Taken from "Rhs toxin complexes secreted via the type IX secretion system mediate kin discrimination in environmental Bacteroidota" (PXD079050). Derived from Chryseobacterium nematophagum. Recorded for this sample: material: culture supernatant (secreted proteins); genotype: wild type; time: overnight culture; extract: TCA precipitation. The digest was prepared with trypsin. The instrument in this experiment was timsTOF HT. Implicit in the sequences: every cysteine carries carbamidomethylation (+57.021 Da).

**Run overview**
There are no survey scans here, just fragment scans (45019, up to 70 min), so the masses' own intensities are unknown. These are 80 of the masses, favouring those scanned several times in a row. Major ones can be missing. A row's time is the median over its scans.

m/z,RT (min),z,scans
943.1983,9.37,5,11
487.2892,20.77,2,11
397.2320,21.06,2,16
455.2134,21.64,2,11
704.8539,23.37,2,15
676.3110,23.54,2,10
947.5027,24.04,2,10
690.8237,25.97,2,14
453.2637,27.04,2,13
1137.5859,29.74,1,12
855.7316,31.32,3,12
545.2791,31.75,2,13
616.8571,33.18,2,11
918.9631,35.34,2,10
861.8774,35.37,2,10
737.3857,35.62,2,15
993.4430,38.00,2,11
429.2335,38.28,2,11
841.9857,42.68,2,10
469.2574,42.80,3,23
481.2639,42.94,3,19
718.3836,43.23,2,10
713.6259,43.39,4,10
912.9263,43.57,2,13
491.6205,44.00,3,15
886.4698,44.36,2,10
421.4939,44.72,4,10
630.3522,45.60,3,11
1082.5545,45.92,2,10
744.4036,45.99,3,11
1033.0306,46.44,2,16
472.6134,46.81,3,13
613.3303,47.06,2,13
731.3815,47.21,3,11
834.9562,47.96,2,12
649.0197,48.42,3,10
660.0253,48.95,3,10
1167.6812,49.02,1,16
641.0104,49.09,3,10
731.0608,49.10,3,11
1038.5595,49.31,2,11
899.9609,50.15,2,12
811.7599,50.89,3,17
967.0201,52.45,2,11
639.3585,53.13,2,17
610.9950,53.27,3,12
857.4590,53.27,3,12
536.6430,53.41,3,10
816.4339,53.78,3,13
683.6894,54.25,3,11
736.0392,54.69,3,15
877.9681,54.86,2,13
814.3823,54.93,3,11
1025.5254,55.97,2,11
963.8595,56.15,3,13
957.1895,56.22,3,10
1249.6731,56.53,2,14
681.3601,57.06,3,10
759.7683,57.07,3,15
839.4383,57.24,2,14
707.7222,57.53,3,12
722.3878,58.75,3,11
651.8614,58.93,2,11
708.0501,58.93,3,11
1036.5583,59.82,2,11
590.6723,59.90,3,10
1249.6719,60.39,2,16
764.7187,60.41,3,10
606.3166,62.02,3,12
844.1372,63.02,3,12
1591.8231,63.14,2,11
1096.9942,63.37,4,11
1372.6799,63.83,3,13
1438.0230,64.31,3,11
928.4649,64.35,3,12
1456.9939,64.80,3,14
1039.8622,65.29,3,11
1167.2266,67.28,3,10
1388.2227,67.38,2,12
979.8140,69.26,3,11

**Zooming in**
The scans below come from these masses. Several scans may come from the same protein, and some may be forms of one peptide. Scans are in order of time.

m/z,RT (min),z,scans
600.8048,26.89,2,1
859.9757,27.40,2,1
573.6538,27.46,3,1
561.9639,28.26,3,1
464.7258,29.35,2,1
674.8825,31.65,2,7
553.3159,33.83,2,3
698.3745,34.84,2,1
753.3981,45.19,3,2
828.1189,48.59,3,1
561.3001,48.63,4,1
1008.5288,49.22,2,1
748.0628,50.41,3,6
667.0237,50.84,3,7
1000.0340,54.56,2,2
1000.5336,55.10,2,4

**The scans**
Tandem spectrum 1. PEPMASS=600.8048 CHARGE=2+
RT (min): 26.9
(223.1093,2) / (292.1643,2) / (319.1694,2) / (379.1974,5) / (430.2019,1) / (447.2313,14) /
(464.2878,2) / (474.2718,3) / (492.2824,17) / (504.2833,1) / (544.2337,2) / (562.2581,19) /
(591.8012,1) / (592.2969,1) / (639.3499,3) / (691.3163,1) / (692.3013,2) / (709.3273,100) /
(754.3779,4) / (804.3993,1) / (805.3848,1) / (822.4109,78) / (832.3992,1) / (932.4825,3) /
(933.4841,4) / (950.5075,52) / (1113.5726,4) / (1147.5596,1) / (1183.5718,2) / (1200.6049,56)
Annotated peaks: 223.1093: a2, 292.1643: internal-YK, 319.1694: y3, 379.1974: b3, 430.2019: y4-NH3, 447.2313: y4, 464.2878: a4, 474.2718: b4-H2O, 492.2824: b4, 504.2833: internal-KIFD, 562.2581: y5, 591.8012: prec-H2O^2+, 592.2969: prec-NH3^2+, 639.3499: b5, 691.3163: y6-H2O, 692.3013: y6-NH3, 709.3273: y6, 754.3779: b6, 804.3993: y7-H2O, 805.3848: y7-NH3, 822.4109: y7, 933.4841: y8-NH3, 950.5075: y8, 1113.5726: y9, 1200.6049: prec
Ranking:
1. SYKIFDQSGR | 0.99
Source protein: T9SS C-terminal target domain-containing protein (D1632_13610, A0A3M7L9H3)

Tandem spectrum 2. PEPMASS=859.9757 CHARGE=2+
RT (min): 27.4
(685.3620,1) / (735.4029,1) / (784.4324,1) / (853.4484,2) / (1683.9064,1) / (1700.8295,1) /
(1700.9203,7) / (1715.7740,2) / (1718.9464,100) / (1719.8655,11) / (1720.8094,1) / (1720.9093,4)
Annotated peaks: 685.3620: b6, 735.4029: y6, 784.4324: b7, 853.4484: b8-H2O, 1718.9464: prec
Ranking:
1. NQKDKAVSIYLNPTK | 0.60
Source protein: T9SS C-terminal target domain-containing protein (D1632_13610, A0A3M7L9H3), if the peptide is right

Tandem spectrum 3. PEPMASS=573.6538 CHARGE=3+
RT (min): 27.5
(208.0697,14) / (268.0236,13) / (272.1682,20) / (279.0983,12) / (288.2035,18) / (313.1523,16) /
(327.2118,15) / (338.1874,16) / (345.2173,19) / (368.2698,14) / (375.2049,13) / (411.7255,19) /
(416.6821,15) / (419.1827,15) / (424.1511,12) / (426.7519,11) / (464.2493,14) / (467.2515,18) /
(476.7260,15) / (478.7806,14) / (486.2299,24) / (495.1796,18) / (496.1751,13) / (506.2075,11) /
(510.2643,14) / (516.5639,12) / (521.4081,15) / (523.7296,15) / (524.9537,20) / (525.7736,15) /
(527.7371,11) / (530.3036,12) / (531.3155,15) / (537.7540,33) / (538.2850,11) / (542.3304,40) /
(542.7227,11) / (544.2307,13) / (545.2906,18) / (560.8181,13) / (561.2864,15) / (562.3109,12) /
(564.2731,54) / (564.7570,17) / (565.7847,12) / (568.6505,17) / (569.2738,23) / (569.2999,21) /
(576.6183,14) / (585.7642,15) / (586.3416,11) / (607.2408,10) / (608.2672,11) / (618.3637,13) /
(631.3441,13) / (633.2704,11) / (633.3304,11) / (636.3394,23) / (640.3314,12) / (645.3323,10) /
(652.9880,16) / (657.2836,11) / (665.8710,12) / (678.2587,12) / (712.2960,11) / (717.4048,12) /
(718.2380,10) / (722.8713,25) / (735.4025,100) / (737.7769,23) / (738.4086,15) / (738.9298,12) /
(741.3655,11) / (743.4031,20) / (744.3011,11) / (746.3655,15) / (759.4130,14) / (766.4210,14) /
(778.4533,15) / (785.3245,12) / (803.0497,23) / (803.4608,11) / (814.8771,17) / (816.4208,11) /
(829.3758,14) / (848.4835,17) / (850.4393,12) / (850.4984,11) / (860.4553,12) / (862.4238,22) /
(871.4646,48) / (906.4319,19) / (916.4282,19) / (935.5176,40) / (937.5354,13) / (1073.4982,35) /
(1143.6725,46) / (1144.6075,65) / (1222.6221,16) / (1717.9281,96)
Annotated peaks: 345.2173: y3, 486.2299: b4, 565.7847: b10-NH3^2+, 665.8710: y12-H2O^2+, 717.4048: y6-H2O, 735.4025: y6, 738.9298: y13^2+, 766.4210: b7-H2O, 848.4835: y7, 871.4646: b8, 935.5176: y8
Ranking:
1. NQKDKAVSIYLNPTK | 0.90
Source protein: T9SS C-terminal target domain-containing protein (D1632_13610, A0A3M7L9H3)

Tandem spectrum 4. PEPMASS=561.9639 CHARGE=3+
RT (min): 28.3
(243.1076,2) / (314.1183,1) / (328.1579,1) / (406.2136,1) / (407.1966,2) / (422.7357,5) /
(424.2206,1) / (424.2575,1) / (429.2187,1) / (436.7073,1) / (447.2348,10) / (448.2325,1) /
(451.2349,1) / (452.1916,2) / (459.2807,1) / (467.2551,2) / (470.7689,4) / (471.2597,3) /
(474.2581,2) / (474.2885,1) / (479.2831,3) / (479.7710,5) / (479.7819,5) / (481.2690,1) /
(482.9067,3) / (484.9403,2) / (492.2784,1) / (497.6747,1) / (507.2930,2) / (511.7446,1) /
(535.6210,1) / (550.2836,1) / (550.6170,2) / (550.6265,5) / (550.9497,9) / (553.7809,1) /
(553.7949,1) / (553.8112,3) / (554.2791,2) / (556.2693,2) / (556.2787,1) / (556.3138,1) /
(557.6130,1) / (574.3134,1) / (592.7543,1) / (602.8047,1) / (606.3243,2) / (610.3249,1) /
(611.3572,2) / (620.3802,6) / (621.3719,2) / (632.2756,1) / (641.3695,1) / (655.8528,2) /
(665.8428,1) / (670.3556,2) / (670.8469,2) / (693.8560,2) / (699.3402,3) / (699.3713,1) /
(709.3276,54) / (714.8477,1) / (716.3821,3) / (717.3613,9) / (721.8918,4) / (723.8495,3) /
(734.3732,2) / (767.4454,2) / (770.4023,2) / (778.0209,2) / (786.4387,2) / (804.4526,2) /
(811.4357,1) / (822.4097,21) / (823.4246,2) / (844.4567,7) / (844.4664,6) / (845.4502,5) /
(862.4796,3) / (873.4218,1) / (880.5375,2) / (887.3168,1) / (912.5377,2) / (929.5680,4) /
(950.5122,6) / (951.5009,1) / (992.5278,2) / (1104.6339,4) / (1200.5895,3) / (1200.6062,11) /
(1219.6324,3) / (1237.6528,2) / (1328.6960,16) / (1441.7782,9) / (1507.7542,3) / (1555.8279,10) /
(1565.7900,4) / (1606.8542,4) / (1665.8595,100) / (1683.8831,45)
Relative to scan 1, the neutral mass is about 483.27 Da heavier. Recurring here: that scan's y4, y6, y7 and y8. Shifted by that mass: that scan's b3 to 862.4796 (b7 here), b6 to 1237.6528 (b10 here).
Annotated peaks: 243.1076: b2, 422.7357: b7-H2O^2+, 429.2187: y4-H2O, 447.2348: y4, 467.2551: b4-NH3, 479.2831: b8-H2O^2+, 479.7710: b8-NH3^2+, 481.2690: y12^3+, 492.2784: internal-LKSY, 507.2930: internal-KSYK, 610.3249: b10-H2O^2+, 655.8528: y11-H2O^2+, 709.3276: y6, 716.3821: b6-H2O, 717.3613: b6-NH3, 734.3732: b6, 822.4097: y7, 844.4664: b7-H2O, 845.4502: b7-NH3, 862.4796: b7, 950.5122: y8, 1104.6339: b9-H2O, 1200.6062: y10, 1219.6324: b10-H2O, 1237.6528: b10, 1328.6960: y11, 1441.7782: y12, 1555.8279: y13, 1683.8831: prec
Ranking:
1. QNLKSYKIFDQSGR | 0.99
Source protein: T9SS C-terminal target domain-containing protein (D1632_13610, A0A3M7L9H3)

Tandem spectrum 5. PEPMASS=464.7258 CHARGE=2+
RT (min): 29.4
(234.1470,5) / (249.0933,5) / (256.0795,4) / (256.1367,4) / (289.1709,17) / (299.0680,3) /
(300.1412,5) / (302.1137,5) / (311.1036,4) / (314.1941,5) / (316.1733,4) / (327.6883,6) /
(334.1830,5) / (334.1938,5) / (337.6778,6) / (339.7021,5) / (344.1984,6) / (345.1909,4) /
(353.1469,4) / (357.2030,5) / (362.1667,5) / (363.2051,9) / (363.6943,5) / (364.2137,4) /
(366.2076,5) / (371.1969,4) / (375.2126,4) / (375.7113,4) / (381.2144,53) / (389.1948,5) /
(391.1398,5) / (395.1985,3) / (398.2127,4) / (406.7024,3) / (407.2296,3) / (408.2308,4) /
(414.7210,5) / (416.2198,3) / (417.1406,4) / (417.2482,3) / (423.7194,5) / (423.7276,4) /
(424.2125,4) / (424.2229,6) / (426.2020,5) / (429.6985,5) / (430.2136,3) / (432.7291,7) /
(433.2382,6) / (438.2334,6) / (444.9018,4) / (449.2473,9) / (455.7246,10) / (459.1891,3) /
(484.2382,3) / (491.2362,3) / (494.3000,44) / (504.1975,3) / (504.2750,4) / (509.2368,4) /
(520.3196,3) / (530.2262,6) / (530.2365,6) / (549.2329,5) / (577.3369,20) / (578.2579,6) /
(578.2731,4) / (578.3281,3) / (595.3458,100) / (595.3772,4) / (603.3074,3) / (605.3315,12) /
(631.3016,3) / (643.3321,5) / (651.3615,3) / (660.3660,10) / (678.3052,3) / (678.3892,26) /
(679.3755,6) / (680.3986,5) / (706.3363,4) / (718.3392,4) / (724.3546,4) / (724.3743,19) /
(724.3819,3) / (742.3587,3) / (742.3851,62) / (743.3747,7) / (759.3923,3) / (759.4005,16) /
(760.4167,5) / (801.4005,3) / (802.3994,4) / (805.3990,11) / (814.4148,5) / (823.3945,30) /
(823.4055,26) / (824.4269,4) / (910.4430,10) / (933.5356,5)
Annotated peaks: 234.1470: y2, 249.0933: internal-M[+15.9949]T, 289.1709: y5-H2O^2+, 363.2051: y3-H2O, 381.2144: y3, 398.2127: y7-H2O^2+, 417.1406: b4-H2O, 432.7291: prec-CH4SO^2+, 455.7246: prec-H2O^2+, 494.3000: y4, 530.2262: b5-H2O, 577.3369: y5-H2O, 578.3281: y5-NH3, 595.3458: y5, 678.3892: y6-CH4SO, 724.3743: y6-H2O, 742.3851: y6
Ranking:
1. DAM[+15.9949]TIFSK | 0.99
Source protein: T9SS C-terminal target domain-containing protein (D1632_13610, A0A3M7L9H3)

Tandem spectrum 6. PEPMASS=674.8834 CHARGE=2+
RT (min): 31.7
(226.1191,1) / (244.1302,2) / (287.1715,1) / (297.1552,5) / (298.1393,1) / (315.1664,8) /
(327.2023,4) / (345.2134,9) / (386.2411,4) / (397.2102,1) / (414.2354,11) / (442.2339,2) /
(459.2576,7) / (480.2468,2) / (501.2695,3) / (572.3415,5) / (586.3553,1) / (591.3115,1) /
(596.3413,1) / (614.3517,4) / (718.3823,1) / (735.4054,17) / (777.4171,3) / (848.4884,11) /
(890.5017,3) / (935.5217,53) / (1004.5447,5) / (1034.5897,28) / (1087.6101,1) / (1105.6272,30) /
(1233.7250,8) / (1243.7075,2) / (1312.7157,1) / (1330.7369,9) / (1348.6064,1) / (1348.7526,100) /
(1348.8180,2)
Relative to scan 3, this peptide measures about 370.19 Da lighter. The peaks in common include that scan's y3, y6, y7 and y8. Moved by the same mass: that scan's b8 to 501.2695 (b5 here).
Annotated peaks: 226.1191: b2-H2O, 244.1302: b2, 287.1715: a3, 297.1552: b3-H2O, 298.1393: b3-NH3, 315.1664: b3, 327.2023: y3-H2O, 345.2134: y3, 386.2411: a4, 397.2102: b4-NH3, 414.2354: b4, 442.2339: y4-NH3, 459.2576: y4, 501.2695: b5, 572.3415: y5, 586.3553: a6, 596.3413: b6-H2O, 614.3517: b6, 718.3823: y6-NH3, 735.4054: y6, 777.4171: b7, 848.4884: y7, 890.5017: b8, 935.5217: y8, 1004.5447: b9, 1034.5897: y9, 1087.6101: y10-H2O, 1105.6272: y10, 1233.7250: y11, 1348.7526: prec
Ranking:
1. DKAVSIYLNPTK | 0.99
Source protein: T9SS C-terminal target domain-containing protein (D1632_13610, A0A3M7L9H3)

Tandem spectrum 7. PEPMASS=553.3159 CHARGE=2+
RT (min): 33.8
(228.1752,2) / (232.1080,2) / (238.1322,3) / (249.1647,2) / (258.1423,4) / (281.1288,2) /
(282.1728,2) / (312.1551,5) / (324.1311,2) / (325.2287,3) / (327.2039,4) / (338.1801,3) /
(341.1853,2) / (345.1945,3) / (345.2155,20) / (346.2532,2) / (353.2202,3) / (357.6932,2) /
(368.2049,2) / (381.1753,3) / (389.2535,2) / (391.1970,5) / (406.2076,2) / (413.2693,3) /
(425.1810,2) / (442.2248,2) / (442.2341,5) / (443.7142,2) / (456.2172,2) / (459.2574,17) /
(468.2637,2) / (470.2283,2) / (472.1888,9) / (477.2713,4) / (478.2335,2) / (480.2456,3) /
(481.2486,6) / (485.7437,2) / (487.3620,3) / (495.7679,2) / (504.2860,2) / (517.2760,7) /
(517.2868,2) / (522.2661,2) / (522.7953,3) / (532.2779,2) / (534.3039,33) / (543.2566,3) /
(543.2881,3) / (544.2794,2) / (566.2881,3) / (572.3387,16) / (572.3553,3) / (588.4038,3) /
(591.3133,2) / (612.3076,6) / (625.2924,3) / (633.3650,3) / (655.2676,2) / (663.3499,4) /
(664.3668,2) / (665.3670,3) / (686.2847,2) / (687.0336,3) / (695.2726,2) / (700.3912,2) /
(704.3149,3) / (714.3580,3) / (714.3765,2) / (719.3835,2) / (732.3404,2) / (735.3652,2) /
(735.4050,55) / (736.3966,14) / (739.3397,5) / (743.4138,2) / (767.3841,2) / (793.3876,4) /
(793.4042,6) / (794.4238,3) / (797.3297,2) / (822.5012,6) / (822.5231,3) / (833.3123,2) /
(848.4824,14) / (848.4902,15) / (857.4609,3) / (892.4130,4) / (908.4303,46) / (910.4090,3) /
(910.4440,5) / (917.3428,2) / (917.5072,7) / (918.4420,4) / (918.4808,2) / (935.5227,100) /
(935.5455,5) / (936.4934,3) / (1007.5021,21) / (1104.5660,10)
Relative to scan 6, the neutral mass is about 243.13 Da lighter. Shared peaks include scan 6's y3, y4, y5, y6, y7 and y8. Moved by the same mass: scan 6's b5 to 258.1423 (b3 here).
Annotated peaks: 258.1423: b3, 327.2039: y3-H2O, 345.2155: y3, 353.2202: b4-H2O, 368.2049: y6^2+, 391.1970: internal-YLN, 442.2341: y4-NH3, 459.2574: y4, 468.2637: y8^2+, 477.2713: internal-SIYL, 504.2860: internal-IYLN, 572.3387: y5, 735.4050: y6, 743.4138: b7-H2O, 848.4902: y7, 917.5072: y8-H2O, 935.5227: y8
Ranking:
1. AVSIYLNPTK | 0.99
Source protein: T9SS C-terminal target domain-containing protein (D1632_13610, A0A3M7L9H3)

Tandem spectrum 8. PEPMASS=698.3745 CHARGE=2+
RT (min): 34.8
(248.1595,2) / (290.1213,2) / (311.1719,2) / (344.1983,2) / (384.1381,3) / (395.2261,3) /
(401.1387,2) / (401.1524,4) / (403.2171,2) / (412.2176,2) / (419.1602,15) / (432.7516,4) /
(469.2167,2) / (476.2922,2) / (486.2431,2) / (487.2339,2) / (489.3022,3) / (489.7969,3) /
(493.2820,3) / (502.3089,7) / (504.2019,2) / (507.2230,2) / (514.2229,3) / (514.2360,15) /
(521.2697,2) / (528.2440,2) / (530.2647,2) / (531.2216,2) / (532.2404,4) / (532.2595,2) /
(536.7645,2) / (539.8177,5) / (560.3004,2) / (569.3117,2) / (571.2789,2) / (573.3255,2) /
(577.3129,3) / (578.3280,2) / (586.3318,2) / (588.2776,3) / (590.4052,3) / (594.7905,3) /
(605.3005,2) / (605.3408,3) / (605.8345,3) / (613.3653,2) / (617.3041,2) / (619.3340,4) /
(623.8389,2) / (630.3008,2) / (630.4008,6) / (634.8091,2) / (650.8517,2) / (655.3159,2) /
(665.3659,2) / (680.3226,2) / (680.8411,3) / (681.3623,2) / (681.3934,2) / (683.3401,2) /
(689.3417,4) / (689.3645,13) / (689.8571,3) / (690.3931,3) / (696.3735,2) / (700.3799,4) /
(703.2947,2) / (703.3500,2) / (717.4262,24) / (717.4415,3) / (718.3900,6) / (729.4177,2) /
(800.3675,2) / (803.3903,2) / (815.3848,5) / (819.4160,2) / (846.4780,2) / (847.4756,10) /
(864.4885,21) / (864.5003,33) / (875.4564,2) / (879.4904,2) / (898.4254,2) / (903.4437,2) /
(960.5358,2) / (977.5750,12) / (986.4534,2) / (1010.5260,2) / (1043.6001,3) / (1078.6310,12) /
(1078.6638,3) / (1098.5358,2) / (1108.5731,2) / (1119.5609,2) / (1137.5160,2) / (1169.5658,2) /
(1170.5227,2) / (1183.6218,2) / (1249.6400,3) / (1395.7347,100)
Annotated peaks: 290.1213: a3, 401.1524: b4-H2O, 419.1602: b4, 432.7516: y7^2+, 489.3022: y8^2+, 514.2360: b5-H2O, 532.2404: b5, 539.8177: y9^2+, 605.3408: y10^2+, 613.3653: y5-NH3, 630.4008: y5, 689.3645: prec-H2O^2+, 689.8571: prec-NH3^2+, 717.4262: y6, 846.4780: y7-H2O, 847.4756: y7-NH3, 864.4885: y7, 960.5358: y8-NH3, 977.5750: y8, 1078.6310: y9, 1249.6400: b11, 1395.7347: prec
Ranking:
1. DAMTIFSKQNLK | 0.99
Source protein: T9SS C-terminal target domain-containing protein (D1632_13610, A0A3M7L9H3)

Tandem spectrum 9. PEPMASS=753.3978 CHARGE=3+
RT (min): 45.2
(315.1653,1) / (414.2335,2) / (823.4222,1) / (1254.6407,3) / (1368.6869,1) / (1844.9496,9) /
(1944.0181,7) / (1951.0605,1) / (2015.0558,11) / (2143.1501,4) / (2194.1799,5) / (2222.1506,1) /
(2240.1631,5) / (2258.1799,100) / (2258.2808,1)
Relative to scan 6, the neutral mass is about 909.42 Da heavier. The peaks in common include scan 6's b3 and b4. Moved by the same mass: that scan's y3 to 1254.6407 (y11 here), y4 to 1368.6869 (y12 here), y8 to 1844.9496 (y16 here), y9 to 1944.0181 (y17 here), y10 to 2015.0558 (y18 here).
Annotated peaks: 315.1653: b3, 414.2335: b4, 823.4222: b15-H2O^2+, 1254.6407: y11, 1368.6869: y12, 1844.9496: y16, 1944.0181: y17, 1951.0605: y18-CH4SO, 2015.0558: y18, 2143.1501: y19, 2258.1799: prec
Ranking:
1. DKAVSIYLNPTKDAM[+15.9949]TIFSK | 0.90
Source protein: T9SS C-terminal target domain-containing protein (D1632_13610, A0A3M7L9H3)

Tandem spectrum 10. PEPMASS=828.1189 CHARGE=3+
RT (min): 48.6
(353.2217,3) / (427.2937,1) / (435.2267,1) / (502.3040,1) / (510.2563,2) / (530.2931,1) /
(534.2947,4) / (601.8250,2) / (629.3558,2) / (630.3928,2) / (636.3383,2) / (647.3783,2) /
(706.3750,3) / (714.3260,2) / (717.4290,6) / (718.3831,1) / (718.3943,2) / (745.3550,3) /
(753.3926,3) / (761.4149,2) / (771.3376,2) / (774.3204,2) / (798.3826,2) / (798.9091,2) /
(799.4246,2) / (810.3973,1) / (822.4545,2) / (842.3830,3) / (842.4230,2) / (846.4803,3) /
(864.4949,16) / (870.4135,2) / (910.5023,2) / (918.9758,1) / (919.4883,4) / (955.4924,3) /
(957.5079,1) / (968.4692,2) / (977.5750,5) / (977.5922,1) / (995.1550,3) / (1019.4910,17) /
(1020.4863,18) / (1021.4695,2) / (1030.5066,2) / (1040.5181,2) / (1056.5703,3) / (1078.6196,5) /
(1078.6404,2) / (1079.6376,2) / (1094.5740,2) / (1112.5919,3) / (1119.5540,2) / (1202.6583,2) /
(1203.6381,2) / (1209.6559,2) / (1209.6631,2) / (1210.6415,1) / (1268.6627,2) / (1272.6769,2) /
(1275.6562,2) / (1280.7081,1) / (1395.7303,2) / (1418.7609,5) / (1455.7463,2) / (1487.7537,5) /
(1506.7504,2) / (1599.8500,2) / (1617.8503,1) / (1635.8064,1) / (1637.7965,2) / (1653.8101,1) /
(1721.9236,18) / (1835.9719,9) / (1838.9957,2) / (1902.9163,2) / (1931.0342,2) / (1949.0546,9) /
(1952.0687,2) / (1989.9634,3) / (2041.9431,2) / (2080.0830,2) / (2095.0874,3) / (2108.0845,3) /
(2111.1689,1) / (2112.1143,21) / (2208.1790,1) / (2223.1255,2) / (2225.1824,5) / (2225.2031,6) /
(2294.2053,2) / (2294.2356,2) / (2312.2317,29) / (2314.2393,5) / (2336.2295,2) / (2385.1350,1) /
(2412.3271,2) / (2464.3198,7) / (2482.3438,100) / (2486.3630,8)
Relative to scan 8, this peptide measures about 1086.60 Da heavier. The peaks in common include scan 8's y5, y6, y7, y8 and y9. Shifted by that mass: that scan's b11 to 2336.2295 (b21 here).
Annotated peaks: 353.2217: b4-H2O, 502.3040: y4, 534.2947: b5, 601.8250: b11^2+, 629.3558: b6-H2O, 630.3928: y5, 647.3783: b6, 717.4290: y6, 753.3926: b14^2+, 761.4149: b7, 822.4545: prec-NH3^3+, 846.4803: y7-H2O, 864.4949: y7, 977.5750: y8, 1056.5703: y18^2+, 1078.6196: y9, 1202.6583: b11, 1209.6631: y10, 1280.7081: y11, 1395.7303: y12, 1487.7537: b14-H2O, 1721.9236: y15, 1835.9719: y16, 1931.0342: y17-H2O, 1949.0546: y17, 2095.0874: y18-NH3, 2112.1143: y18, 2208.1790: y19-NH3, 2223.1255: b20, 2225.2031: y19, 2294.2356: y20-H2O, 2312.2317: y20, 2336.2295: b21, 2482.3438: prec
Ranking:
1. AVSIYLNPTKDAMTIFSKQNLK | 0.99
Source protein: T9SS C-terminal target domain-containing protein (D1632_13610, A0A3M7L9H3)

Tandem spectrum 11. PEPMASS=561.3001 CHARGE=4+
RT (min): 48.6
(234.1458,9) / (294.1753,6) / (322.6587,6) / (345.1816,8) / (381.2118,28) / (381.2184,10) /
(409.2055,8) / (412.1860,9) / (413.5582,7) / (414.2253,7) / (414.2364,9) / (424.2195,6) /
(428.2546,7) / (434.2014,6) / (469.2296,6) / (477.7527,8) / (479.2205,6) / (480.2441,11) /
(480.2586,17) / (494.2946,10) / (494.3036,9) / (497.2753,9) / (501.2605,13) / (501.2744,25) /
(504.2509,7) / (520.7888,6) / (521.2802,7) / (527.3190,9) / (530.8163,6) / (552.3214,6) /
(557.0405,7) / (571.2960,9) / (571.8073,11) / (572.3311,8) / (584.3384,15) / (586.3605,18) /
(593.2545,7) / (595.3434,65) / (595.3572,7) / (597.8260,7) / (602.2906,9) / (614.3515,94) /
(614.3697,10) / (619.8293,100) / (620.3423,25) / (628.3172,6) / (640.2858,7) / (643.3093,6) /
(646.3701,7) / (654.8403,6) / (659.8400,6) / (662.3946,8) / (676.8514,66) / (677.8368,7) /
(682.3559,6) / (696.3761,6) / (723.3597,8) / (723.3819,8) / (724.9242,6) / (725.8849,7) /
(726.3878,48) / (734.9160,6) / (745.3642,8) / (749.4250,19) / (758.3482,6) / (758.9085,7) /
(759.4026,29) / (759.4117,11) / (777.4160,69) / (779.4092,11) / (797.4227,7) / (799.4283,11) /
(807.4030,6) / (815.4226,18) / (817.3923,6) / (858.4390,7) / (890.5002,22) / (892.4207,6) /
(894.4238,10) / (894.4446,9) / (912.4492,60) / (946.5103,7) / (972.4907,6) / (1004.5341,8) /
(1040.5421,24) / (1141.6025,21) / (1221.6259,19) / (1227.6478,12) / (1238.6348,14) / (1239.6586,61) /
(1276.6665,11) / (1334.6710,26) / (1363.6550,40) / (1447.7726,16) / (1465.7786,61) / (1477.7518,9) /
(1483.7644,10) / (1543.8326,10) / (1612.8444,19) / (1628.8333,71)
Relative to scan 6, this peptide measures about 893.42 Da heavier. Shared peaks include scan 6's b4, b5, b6, b7, b8 and b9. Moved by the same mass: scan 6's y3 to 1238.6348 (y11 here), y5 to 1465.7786 (y13 here), y6 to 1628.8333 (y14 here).
Annotated peaks: 234.1458: y2, 381.2118: y3, 413.5582: y11^3+, 414.2364: b4, 494.2946: y4, 501.2605: b5, 557.0405: prec-NH3^4+, 571.2960: y10^2+, 586.3605: a6, 595.3434: y5, 614.3515: b6, 619.8293: y11^2+, 676.8514: y12^2+, 723.3819: b13^2+, 726.3878: y6, 749.4250: a7, 758.9085: b14^2+, 759.4026: b7-H2O, 759.4117: b14^2+ M+1, 777.4160: b7, 779.4092: y7-H2O, 797.4227: y7, 815.4226: b15-H2O^2+, 890.5002: b8, 894.4446: y8-H2O, 912.4492: y8, 1004.5341: b9, 1040.5421: y9, 1141.6025: y10, 1221.6259: y11-NH3, 1238.6348: y11, 1334.6710: y12-H2O, 1447.7726: y13-H2O, 1465.7786: y13, 1628.8333: y14
Ranking:
1. DKAVSIYLNPTKDAMTIFSK | 0.99
Source protein: T9SS C-terminal target domain-containing protein (D1632_13610, A0A3M7L9H3)

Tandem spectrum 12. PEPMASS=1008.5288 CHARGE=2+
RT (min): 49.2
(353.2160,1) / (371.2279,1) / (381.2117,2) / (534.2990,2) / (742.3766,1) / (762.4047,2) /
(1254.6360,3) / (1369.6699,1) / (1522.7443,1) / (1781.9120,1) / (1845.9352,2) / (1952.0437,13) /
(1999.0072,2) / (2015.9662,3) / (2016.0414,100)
Compared with scan 10, this peptide measures about 466.29 Da lighter. Recurring here: that scan's b5. Shifted by that mass: that scan's y16 to 1369.6699 (y12 here), y20 to 1845.9352 (y16 here).
Annotated peaks: 353.2160: b4-H2O, 371.2279: b4, 381.2117: y3, 534.2990: b5, 742.3766: y6, 762.4047: b7, 1254.6360: y11, 1369.6699: y12, 1522.7443: b14, 1845.9352: y16, 2016.0414: prec
Ranking:
1. AVSIYLN[+0.9840]PTKDAM[+15.9949]TIFSK | 0.90
Source protein: T9SS C-terminal target domain-containing protein (D1632_13610, A0A3M7L9H3)

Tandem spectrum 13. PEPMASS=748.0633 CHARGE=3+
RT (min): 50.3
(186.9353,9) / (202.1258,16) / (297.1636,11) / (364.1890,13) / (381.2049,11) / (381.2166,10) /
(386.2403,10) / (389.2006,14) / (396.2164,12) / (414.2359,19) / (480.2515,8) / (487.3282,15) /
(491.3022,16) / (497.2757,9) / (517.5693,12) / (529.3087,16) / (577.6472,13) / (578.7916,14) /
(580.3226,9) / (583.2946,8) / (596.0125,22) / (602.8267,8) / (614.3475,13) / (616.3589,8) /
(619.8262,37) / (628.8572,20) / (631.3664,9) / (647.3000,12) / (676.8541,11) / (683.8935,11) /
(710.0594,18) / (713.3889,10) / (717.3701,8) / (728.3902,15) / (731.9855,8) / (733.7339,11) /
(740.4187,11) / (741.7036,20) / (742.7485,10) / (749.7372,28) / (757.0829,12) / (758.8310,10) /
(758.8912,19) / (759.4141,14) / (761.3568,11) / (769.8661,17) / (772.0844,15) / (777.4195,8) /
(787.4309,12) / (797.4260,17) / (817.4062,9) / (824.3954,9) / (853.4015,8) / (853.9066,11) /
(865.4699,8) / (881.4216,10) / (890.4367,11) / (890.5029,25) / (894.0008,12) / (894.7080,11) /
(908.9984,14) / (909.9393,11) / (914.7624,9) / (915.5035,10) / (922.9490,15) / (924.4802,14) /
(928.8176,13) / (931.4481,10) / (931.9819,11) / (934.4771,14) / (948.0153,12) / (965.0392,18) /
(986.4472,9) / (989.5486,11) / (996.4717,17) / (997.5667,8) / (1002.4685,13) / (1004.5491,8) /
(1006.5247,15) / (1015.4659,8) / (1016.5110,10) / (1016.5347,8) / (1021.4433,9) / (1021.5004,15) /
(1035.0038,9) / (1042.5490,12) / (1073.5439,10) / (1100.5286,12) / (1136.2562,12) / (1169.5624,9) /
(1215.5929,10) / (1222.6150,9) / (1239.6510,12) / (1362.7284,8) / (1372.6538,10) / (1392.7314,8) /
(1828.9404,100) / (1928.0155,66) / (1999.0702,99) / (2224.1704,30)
The same neutral mass as scan 11, at another charge, but 2 min later. Recurring here: that scan's b7, b8, b9, b14^2+, y3, y7, y11^2+ and y12^2+.
Annotated peaks: 364.1890: y3-NH3, 381.2166: y3, 386.2403: a4, 396.2164: b4-H2O, 414.2359: b4, 614.3475: b6, 619.8262: y11^2+, 676.8541: y12^2+, 758.8912: b14^2+, 759.4141: b7-H2O, 777.4195: b7, 797.4260: y7, 890.5029: b8, 1004.5491: b9, 1828.9404: y16, 1928.0155: y17, 1999.0702: y18
Ranking:
1. DKAVSIYLNPTKDAMTIFSK | 0.99
Source protein: T9SS C-terminal target domain-containing protein (D1632_13610, A0A3M7L9H3)

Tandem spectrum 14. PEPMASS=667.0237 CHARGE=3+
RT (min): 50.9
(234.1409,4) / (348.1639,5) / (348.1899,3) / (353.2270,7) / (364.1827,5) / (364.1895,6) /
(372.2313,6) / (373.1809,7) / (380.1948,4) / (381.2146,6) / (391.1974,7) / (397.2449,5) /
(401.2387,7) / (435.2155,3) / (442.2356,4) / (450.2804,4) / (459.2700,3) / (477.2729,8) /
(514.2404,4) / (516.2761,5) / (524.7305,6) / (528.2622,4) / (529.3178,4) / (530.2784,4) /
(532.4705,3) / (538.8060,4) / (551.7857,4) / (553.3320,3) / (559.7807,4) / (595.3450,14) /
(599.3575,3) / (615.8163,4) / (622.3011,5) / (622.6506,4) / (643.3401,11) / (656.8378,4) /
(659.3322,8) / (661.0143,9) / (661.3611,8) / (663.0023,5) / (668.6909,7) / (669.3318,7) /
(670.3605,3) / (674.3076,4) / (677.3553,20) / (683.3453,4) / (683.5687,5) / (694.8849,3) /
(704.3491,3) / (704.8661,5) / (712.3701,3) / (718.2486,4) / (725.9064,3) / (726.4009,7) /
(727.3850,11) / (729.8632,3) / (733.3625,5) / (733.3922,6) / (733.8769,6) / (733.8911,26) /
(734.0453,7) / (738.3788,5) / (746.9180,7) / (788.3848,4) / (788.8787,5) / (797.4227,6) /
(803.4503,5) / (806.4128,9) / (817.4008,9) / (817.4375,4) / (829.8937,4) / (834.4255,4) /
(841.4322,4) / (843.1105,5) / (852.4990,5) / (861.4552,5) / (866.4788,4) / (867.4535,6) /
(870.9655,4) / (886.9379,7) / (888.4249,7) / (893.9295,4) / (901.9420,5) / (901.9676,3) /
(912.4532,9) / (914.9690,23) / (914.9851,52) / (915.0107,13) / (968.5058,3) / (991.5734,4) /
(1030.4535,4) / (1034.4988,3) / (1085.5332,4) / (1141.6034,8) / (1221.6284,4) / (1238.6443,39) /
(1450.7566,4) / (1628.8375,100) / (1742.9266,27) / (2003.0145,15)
Against scan 11, this peptide measures about 243.12 Da lighter. Recurring here: scan 11's y2, y3, y5, y7, y8, y10, y11 and y14.
Annotated peaks: 234.1409: y2, 348.1899: internal-IFS, 364.1895: y3-NH3, 381.2146: y3, 391.1974: internal-YLN, 477.2729: y4-NH3, 516.2761: b5-H2O, 595.3450: y5, 661.0143: prec-H2O^3+, 733.3922: y13^2+, 797.4227: y7, 806.4128: y14-NH3^2+, 912.4532: y8, 914.9851: y16^2+, 1141.6034: y10, 1221.6284: y11-NH3, 1238.6443: y11, 1628.8375: y14
Ranking:
1. AVSIYLNPTKDAMTIFSK | 0.99
Source protein: T9SS C-terminal target domain-containing protein (D1632_13610, A0A3M7L9H3)

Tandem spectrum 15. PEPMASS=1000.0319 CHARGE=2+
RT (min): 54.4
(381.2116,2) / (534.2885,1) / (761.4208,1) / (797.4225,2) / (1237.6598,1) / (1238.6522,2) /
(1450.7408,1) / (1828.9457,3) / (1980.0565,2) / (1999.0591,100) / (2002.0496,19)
The same neutral mass as scan 14, at another charge, but 3 min later. Shared peaks include that scan's y3, y7 and y11.
Annotated peaks: 381.2116: y3, 534.2885: b5, 761.4208: b7, 797.4225: y7, 1238.6522: y11, 1828.9457: y16, 1999.0591: prec
Ranking:
1. AVSIYLNPTKDAMTIFSK | 0.90
Source protein: T9SS C-terminal target domain-containing protein (D1632_13610, A0A3M7L9H3)

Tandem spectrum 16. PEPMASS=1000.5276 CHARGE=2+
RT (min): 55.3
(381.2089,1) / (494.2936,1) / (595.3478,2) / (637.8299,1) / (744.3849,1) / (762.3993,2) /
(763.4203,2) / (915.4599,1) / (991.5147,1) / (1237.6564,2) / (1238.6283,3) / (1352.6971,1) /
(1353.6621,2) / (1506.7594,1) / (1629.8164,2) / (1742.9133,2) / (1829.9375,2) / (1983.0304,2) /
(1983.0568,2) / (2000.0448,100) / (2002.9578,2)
Compared with scan 14, this peptide measures about 0.99 Da heavier. Recurring here: that scan's y3, y5 and y11. Moved by the same mass, divided by the ion's charge: that scan's y14 to 1629.8164, y16^2+ to 915.4599.
Annotated peaks: 381.2089: y3, 494.2936: y4, 595.3478: y5, 637.8299: b12^2+, 744.3849: b7-H2O, 762.3993: b7, 915.4599: y16^2+, 991.5147: prec-H2O^2+, 1238.6283: y11, 1353.6621: y12, 1506.7594: b14, 1629.8164: y14, 1742.9133: y15, 1829.9375: y16
Ranking:
1. AVSIYLN[+0.9840]PTKDAMTIFSK | 0.95
Source protein: T9SS C-terminal target domain-containing protein (D1632_13610, A0A3M7L9H3)

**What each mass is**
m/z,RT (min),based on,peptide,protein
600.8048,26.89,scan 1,SYKIFDQSGR,T9SS C-terminal target domain-containing protein (A0A3M7L9H3)
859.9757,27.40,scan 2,NQKDKAVSIYLNPTK (uncertain),"T9SS C-terminal target domain-containing protein (A0A3M7L9H3), if the peptide is right"
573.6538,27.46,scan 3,NQKDKAVSIYLNPTK,T9SS C-terminal target domain-containing protein (A0A3M7L9H3)
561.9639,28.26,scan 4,QNLKSYKIFDQSGR,T9SS C-terminal target domain-containing protein (A0A3M7L9H3)
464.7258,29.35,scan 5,DAM[+15.9949]TIFSK,T9SS C-terminal target domain-containing protein (A0A3M7L9H3)
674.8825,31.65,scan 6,DKAVSIYLNPTK,T9SS C-terminal target domain-containing protein (A0A3M7L9H3)
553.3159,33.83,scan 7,AVSIYLNPTK,T9SS C-terminal target domain-containing protein (A0A3M7L9H3)
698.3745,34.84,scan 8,DAMTIFSKQNLK,T9SS C-terminal target domain-containing protein (A0A3M7L9H3)
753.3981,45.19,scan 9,DKAVSIYLNPTKDAM[+15.9949]TIFSK,T9SS C-terminal target domain-containing protein (A0A3M7L9H3)
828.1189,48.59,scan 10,AVSIYLNPTKDAMTIFSKQNLK,T9SS C-terminal target domain-containing protein (A0A3M7L9H3)
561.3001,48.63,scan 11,DKAVSIYLNPTKDAMTIFSK,T9SS C-terminal target domain-containing protein (A0A3M7L9H3)
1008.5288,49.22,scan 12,AVSIYLN[+0.9840]PTKDAM[+15.9949]TIFSK,T9SS C-terminal target domain-containing protein (A0A3M7L9H3)
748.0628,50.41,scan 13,DKAVSIYLNPTKDAMTIFSK,T9SS C-terminal target domain-containing protein (A0A3M7L9H3)
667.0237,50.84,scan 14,AVSIYLNPTKDAMTIFSK,T9SS C-terminal target domain-containing protein (A0A3M7L9H3)
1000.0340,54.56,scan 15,AVSIYLNPTKDAMTIFSK,T9SS C-terminal target domain-containing protein (A0A3M7L9H3)
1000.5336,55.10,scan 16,AVSIYLN[+0.9840]PTKDAMTIFSK,T9SS C-terminal target domain-containing protein (A0A3M7L9H3)

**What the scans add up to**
- Scans 1, 3, 4, 5, 6, 7, 8, 9, 10, 11, 12, 13, 14, 15 and 16: 10 peptides of T9SS C-terminal target domain-containing protein (D1632_13610, A0A3M7L9H3). These scans cover residues 200-236 of its 278 residues. Scan 2 may belong here too.